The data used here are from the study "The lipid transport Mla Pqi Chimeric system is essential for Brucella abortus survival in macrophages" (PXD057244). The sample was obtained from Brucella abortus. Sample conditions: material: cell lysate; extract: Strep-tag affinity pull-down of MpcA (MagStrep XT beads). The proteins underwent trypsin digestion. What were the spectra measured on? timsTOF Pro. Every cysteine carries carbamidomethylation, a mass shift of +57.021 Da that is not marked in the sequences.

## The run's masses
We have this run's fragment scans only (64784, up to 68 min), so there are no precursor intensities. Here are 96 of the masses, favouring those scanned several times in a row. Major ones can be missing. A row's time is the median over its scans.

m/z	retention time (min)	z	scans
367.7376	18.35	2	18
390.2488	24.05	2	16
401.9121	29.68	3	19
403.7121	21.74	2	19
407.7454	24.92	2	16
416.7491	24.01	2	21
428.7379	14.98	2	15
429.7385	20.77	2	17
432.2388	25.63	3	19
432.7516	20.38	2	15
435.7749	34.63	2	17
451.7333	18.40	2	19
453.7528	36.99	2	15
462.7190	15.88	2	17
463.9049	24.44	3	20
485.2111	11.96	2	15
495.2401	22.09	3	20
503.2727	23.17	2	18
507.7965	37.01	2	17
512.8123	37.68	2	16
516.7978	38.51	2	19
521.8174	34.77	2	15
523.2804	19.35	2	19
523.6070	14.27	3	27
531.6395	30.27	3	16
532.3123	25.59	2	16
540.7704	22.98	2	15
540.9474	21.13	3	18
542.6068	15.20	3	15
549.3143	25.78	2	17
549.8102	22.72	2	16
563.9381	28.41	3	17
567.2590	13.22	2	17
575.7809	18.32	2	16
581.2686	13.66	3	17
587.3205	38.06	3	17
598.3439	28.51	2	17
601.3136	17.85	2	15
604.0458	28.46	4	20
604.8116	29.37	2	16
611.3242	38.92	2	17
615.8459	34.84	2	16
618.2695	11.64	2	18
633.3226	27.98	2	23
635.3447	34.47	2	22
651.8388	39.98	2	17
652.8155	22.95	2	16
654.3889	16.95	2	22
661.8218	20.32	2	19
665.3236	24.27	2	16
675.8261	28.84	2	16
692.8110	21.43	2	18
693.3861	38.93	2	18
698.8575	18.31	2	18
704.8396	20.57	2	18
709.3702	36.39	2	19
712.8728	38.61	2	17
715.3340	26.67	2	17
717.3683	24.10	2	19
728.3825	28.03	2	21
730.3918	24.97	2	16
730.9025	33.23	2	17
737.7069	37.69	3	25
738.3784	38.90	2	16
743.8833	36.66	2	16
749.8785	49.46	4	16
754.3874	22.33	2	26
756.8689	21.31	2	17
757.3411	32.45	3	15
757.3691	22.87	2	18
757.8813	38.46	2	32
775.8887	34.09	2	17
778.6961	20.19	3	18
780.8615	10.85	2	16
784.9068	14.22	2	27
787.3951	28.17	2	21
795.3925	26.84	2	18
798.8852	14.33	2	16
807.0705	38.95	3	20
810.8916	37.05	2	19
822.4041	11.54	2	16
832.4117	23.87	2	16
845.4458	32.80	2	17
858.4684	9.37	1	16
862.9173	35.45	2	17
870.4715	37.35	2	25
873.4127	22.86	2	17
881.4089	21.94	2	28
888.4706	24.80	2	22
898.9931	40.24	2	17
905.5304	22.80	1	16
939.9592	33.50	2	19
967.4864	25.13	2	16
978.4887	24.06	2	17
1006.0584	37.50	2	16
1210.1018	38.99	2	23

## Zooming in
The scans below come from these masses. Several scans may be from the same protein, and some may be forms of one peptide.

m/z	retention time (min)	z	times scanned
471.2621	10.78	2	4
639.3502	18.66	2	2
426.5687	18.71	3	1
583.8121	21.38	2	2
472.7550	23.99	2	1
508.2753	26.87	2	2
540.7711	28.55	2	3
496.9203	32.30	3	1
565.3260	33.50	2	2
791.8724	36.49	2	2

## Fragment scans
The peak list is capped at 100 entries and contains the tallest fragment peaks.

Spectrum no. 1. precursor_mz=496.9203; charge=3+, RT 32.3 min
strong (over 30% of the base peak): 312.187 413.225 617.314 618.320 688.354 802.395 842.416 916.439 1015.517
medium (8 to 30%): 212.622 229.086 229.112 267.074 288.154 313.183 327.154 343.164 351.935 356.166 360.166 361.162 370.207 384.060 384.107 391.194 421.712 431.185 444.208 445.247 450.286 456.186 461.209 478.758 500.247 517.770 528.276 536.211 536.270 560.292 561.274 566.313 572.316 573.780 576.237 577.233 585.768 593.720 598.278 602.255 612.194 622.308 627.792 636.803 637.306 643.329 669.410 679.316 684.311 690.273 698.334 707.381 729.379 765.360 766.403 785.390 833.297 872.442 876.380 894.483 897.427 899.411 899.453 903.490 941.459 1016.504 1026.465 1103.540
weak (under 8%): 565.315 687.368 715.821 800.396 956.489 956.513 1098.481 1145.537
Putative peptide: no peptide assigned
A peptide near this m/z would explain some peaks: IDIMVNNAGFTHR (3+, m/z 496.59): y(3) 413.225, y(4) 560.292, b(5) 572.316, y(5) 617.314, y(6) 688.354, b(7) 800.396, y(7) 802.395, y(8) 916.439

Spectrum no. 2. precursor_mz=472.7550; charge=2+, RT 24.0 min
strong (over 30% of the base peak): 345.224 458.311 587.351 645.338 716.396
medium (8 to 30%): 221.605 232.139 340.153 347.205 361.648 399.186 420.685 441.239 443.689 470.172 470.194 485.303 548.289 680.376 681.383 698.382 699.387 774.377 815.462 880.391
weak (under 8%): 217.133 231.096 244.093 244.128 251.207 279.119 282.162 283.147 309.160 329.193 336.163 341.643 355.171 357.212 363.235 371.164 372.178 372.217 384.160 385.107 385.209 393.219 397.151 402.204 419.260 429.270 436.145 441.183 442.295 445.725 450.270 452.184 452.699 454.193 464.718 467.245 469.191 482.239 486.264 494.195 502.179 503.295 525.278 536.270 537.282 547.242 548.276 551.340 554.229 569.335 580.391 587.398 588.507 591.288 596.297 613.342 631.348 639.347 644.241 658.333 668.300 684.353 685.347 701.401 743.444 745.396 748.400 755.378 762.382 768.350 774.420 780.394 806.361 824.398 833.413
Putative peptide: EVEELIGR (99%)
From: Ribokinase (rbsK, Q57A76)
Ion assignments:
mz,ion
232.139,y(2)
340.153,b(3)-H2O
345.224,y(3)
372.178,int. EEL
458.311,y(4)
469.191,b(4)-H2O
569.335,y(5)-H2O
587.351,y(5)
698.382,y(6)-H2O
716.396,y(6)
815.462,y(7)

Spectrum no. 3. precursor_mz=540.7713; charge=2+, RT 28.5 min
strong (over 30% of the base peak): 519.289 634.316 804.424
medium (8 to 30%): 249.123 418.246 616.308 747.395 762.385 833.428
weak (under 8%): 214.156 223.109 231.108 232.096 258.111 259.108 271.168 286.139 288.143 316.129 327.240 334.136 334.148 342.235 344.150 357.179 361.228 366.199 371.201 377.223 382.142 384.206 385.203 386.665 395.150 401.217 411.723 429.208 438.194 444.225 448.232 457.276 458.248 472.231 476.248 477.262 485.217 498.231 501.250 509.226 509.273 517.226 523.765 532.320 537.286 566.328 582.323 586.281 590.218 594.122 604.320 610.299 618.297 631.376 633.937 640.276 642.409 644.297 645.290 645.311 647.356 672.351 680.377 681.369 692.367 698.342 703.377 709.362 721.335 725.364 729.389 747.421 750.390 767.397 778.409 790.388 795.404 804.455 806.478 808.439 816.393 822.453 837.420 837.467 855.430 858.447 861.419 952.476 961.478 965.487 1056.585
Putative peptide: EFGLDTGSVR (99%)
From: Ribokinase (rbsK, Q57A76)
Ion assignments:
mz,ion
249.123,a(2)
259.108,b(2)-H2O
286.139,int. GLD
316.129,b(3)-H2O
334.136,b(3)
401.217,y(4)-NH3
418.246,y(4)
429.208,b(4)-H2O
476.248,y(9)++
519.289,y(5)
616.308,y(6)-H2O
634.316,y(6)
645.290,b(6)-H2O
729.389,y(7)-H2O
747.395,y(7)
804.424,y(8)

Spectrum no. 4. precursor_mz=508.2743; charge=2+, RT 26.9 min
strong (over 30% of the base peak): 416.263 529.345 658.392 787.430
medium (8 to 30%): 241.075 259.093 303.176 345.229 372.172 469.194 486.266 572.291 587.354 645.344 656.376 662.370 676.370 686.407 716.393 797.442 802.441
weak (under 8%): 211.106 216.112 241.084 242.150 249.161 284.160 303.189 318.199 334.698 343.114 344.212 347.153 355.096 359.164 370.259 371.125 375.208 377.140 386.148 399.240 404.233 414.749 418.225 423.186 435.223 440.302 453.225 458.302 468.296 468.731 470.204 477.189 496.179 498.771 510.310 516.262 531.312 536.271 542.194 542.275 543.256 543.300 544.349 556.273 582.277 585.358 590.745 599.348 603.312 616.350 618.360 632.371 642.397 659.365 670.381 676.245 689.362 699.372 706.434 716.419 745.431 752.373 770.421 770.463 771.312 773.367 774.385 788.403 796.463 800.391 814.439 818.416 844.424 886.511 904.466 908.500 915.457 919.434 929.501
Compared with scan 2, the neutral mass is about 71.04 Da heavier. Shifted by that mass: scan 2's y(2) to 303.176 (y(3) here), y(3) to 416.263 (y(4) here), y(4) to 529.345 (y(5) here), y(5) to 658.392 (y(6) here), y(6) to 787.430 (y(7) here).
Putative peptide: EVEELIGRA (99%)
From: Ribokinase (rbsK, Q57A76)
Ion assignments:
mz,ion
211.106,b(2)-H2O
241.084,int. EE-H2O
259.093,int. EE
303.176,y(3)
399.240,y(4)-NH3
416.263,y(4)
440.302,int. LIGR
469.194,b(4)-H2O
529.345,y(5)
582.277,b(5)-H2O
658.392,y(6)
752.373,b(7)-H2O
787.430,y(7)
886.511,y(8)
908.500,b(8)-H2O

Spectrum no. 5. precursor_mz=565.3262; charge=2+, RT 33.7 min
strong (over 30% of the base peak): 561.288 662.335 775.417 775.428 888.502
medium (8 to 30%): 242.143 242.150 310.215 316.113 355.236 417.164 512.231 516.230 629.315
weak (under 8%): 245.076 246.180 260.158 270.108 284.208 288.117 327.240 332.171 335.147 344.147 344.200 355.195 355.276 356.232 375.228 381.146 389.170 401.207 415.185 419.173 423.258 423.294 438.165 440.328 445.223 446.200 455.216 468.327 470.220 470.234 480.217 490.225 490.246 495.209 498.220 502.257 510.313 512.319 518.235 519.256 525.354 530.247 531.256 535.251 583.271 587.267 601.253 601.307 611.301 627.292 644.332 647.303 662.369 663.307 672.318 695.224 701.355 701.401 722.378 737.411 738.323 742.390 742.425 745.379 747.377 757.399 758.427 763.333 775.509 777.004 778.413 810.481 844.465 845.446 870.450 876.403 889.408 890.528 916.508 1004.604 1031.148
Putative peptide: GALLITADEVK (99%)
From: Ribokinase (rbsK, Q57A76)
Ion assignments:
mz,ion
242.150,b(3)
245.076,int. DE
246.180,y(2)
270.108,int. TAD-H2O
288.117,int. TAD
316.113,int. ADE
327.240,a(4)
344.147,int. DEV
355.236,b(4)
375.228,y(3)
415.185,int. ADEV
417.164,int. TADE
490.246,y(4)
561.288,y(5)
644.332,y(6)-H2O
662.335,y(6)
737.411,b(8)-H2O
757.399,y(7)-H2O
775.417,y(7)
888.502,y(8)

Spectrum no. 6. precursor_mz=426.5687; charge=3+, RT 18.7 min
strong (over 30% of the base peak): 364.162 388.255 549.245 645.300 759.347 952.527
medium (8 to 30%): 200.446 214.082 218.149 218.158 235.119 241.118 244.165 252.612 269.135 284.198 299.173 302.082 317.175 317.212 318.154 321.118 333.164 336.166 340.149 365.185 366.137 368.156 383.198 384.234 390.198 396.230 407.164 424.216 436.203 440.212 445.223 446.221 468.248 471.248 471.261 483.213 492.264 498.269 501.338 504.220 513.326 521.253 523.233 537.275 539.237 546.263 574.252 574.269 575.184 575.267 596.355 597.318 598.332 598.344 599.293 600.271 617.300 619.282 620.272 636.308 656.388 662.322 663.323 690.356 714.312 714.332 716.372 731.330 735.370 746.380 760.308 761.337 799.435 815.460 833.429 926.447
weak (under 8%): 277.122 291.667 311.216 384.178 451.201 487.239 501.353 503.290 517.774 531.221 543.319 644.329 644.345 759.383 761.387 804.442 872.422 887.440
Putative peptide: EVPHEANLAVAK (99%)
From: Ribokinase (rbsK, Q57A76)
Ion assignments:
mz,ion
218.149,y(2)
284.198,int. LAV
299.173,int. ANL
317.212,y(3)
364.162,int. PHE
388.255,y(4)
445.223,b(4)-H2O
468.248,y(9)-NH3++
501.338,y(5)
574.269,b(5)-H2O
598.344,y(6)-NH3
645.300,b(6)-H2O
662.322,int. PHEANL
759.347,b(7)-H2O
815.460,y(8)
872.422,b(8)-H2O
952.527,y(9)

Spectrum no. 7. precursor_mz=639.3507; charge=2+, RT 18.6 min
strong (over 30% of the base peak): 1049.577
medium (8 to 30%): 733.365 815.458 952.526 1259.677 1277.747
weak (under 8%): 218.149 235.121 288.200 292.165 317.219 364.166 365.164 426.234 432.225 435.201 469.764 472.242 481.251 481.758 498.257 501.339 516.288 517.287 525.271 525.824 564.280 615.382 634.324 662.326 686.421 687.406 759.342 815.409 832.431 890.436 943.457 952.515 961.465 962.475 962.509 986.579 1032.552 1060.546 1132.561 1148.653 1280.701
The same neutral mass as scan 6, in a different charge state and at about the same time. The peaks in common include scan 6's y(2), y(3), y(5), y(8) and y(9).
Putative peptide: EVPHEANLAVAK (99%)
From: Ribokinase (rbsK, Q57A76)
Ion assignments:
mz,ion
218.149,y(2)
235.121,int. PH
317.219,y(3)
435.201,int. PHEA
472.242,b(9)-H2O++
501.339,y(5)
516.288,y(10)-H2O++
615.382,y(6)
662.326,int. PHEANL
686.421,y(7)
759.342,b(7)-H2O
815.458,y(8)
890.436,b(8)
943.457,b(9)-H2O
952.526,y(9)
961.465,b(9)
1032.552,y(10)-NH3
1049.577,y(10)
1060.546,b(10)
1148.653,y(11)

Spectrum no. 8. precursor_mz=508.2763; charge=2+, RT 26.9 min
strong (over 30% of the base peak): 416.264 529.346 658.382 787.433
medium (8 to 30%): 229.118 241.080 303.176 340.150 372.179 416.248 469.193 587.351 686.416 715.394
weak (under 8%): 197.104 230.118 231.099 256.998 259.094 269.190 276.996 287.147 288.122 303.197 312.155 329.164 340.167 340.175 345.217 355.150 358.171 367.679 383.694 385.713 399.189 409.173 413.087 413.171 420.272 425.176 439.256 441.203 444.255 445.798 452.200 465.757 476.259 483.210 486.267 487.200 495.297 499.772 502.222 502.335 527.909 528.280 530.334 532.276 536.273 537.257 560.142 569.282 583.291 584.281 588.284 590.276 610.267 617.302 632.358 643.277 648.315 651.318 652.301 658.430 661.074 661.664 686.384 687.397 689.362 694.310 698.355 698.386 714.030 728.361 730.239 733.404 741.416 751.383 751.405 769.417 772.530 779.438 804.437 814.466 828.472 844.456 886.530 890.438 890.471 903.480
The same precursor as scan 4 and at about the same time. Shared peaks include that scan's y(3), y(4), y(5), y(6) and y(7).
Putative peptide: EVEELIGRA (99%)
From: Ribokinase (rbsK, Q57A76)
Ion assignments:
mz,ion
229.118,b(2)
231.099,int. EE-CO
241.080,int. EE-H2O
259.094,int. EE
303.176,y(3)
340.150,b(3)-H2O
372.179,int. EEL
385.713,y(7)-NH3++
416.264,y(4)
469.193,b(4)-H2O
487.200,b(4)
529.346,y(5)
658.382,y(6)
769.417,y(7)-H2O
787.433,y(7)

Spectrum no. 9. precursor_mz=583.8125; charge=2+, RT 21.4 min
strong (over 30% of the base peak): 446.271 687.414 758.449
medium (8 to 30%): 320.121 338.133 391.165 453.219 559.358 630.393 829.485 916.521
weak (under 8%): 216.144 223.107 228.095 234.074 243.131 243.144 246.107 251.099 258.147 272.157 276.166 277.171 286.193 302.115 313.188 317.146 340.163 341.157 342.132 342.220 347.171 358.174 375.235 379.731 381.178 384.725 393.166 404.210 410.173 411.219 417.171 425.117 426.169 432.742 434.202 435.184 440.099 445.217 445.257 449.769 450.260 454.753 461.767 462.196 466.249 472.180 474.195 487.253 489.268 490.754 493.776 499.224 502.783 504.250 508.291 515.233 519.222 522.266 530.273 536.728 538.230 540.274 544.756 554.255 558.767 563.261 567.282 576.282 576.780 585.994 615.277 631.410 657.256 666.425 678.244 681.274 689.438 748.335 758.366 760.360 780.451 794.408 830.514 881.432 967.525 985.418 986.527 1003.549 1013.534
Putative peptide: YSSAAGAIAVTR (99%)
From: Ribokinase (rbsK, Q57A76)
Ion assignments:
mz,ion
223.107,a(2)
228.095,int. SSA-H2O
246.107,int. SSA
251.099,b(2)
276.166,y(2)
313.188,int. AGAI
317.146,int. SSAA
320.121,b(3)-H2O
338.133,b(3)
375.235,y(3)
379.731,y(8)++
391.165,b(4)-H2O
446.271,y(4)
462.196,b(5)-H2O
519.222,b(6)-H2O
559.358,y(5)
630.393,y(6)
687.414,y(7)
758.449,y(8)
829.485,y(9)
916.521,y(10)
986.527,y(11)-NH3
1003.549,y(11)

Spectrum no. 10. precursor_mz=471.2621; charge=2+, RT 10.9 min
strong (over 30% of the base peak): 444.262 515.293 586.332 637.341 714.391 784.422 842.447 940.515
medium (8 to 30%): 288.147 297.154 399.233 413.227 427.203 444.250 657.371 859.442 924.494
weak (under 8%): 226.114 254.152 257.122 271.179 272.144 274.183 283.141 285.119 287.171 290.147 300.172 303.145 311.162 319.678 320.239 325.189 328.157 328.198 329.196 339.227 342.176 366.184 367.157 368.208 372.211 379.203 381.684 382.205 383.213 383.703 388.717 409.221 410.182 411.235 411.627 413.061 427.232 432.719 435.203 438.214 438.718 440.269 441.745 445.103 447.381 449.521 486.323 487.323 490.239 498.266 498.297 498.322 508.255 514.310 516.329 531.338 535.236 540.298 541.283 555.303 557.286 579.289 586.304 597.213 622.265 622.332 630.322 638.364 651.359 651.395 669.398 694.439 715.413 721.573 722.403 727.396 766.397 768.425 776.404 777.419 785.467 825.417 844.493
Putative peptide: VGAGAAAPTAR (99%)
From: Ribokinase (rbsK, Q57A76)
Ion assignments:
mz,ion
329.196,y(3)-H2O
399.233,a(6)
409.221,b(6)-H2O
427.232,b(6)
444.262,y(4)
498.266,b(7)
515.293,y(5)
586.332,y(6)
657.371,y(7)
714.391,y(8)
825.417,y(10)-NH3
842.447,y(10)

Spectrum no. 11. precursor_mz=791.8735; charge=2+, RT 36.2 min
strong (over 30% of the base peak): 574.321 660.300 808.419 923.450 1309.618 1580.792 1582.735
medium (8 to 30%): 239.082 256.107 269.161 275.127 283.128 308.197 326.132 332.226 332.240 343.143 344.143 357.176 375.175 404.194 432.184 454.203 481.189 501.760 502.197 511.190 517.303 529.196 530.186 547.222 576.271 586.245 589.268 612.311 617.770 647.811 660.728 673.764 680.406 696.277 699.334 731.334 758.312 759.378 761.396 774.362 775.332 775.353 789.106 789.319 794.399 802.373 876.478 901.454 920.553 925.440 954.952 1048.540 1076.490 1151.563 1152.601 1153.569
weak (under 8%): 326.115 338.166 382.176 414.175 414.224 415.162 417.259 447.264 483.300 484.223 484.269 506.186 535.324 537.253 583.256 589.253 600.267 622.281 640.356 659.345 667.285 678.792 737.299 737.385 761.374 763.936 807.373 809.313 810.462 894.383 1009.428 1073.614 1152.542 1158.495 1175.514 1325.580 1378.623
Putative peptide: WSSADIDAYGADIAK (99%)
From: Ribokinase (rbsK, Q57A76)
Ion assignments:
mz,ion
256.107,b(2)-H2O
343.143,b(3)-H2O
357.176,int. GADI
404.194,a(4)
414.175,b(4)-H2O
432.184,b(4)
517.303,y(5)
547.222,b(5)
574.321,y(6)
660.300,b(6)
737.385,y(7)
775.332,b(7)
808.419,y(8)
923.450,y(9)
1009.428,b(9)
1151.563,y(11)
1309.618,y(13)
1582.735,precursor

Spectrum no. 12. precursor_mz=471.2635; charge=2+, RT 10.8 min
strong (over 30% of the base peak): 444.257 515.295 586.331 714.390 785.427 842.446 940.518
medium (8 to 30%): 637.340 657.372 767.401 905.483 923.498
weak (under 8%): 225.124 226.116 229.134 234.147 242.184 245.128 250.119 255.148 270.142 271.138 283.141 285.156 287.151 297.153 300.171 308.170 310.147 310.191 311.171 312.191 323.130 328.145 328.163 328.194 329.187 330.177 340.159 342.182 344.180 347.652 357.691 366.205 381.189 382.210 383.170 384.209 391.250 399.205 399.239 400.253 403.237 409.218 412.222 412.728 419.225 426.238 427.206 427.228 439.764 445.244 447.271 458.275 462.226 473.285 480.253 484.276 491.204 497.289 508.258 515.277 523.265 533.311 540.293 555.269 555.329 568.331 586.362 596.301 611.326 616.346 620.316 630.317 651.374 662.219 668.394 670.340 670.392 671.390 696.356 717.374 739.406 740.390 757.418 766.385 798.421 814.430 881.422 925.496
The same precursor as scan 10 and at about the same time. The peaks in common include scan 10's b(6), y(4), y(5), y(6), y(7), y(8) and y(10).
Putative peptide: VGAGAAAPTAR (99%)
From: Ribokinase (rbsK, Q57A76)
Ion assignments:
mz,ion
229.134,y(2)-NH3
271.138,int. AGAA
285.156,b(4)
311.171,int. AAAP
329.187,y(7)++
330.177,y(3)-NH3
384.209,y(9)-H2O++
409.218,b(6)-H2O
412.728,y(10)-H2O++
427.228,b(6)
444.257,y(4)
480.253,b(7)-H2O
497.289,y(5)-H2O
515.295,y(5)
586.331,y(6)
657.372,y(7)
696.356,b(9)
714.390,y(8)
739.406,a(10)
767.401,b(10)
785.427,y(9)
842.446,y(10)
Likely co-fragmented peptide: FRPLHDR (2+, m/z 470.76): y(3) 427.206, y(4) 540.293, y(5) 637.340, b(5) 651.374

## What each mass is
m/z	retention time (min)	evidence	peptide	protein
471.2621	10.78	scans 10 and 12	VGAGAAAPTAR	rbsK
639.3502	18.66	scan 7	EVPHEANLAVAK	rbsK
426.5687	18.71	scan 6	EVPHEANLAVAK	rbsK
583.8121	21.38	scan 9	YSSAAGAIAVTR	rbsK
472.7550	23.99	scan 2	EVEELIGR	rbsK
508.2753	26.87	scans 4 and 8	EVEELIGRA	rbsK
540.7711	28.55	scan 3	EFGLDTGSVR	rbsK
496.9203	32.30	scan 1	unknown	-
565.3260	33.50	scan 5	GALLITADEVK	rbsK
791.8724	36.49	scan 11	WSSADIDAYGADIAK	rbsK

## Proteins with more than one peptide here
- Scans 2, 3, 4, 5, 6, 7, 8, 9, 10, 11 and 12: 8 peptides of Ribokinase (rbsK, Q57A76). These scans cover residues 82-91, 123-137, 146-157, 233-243 and 282-313 of its 313 residues.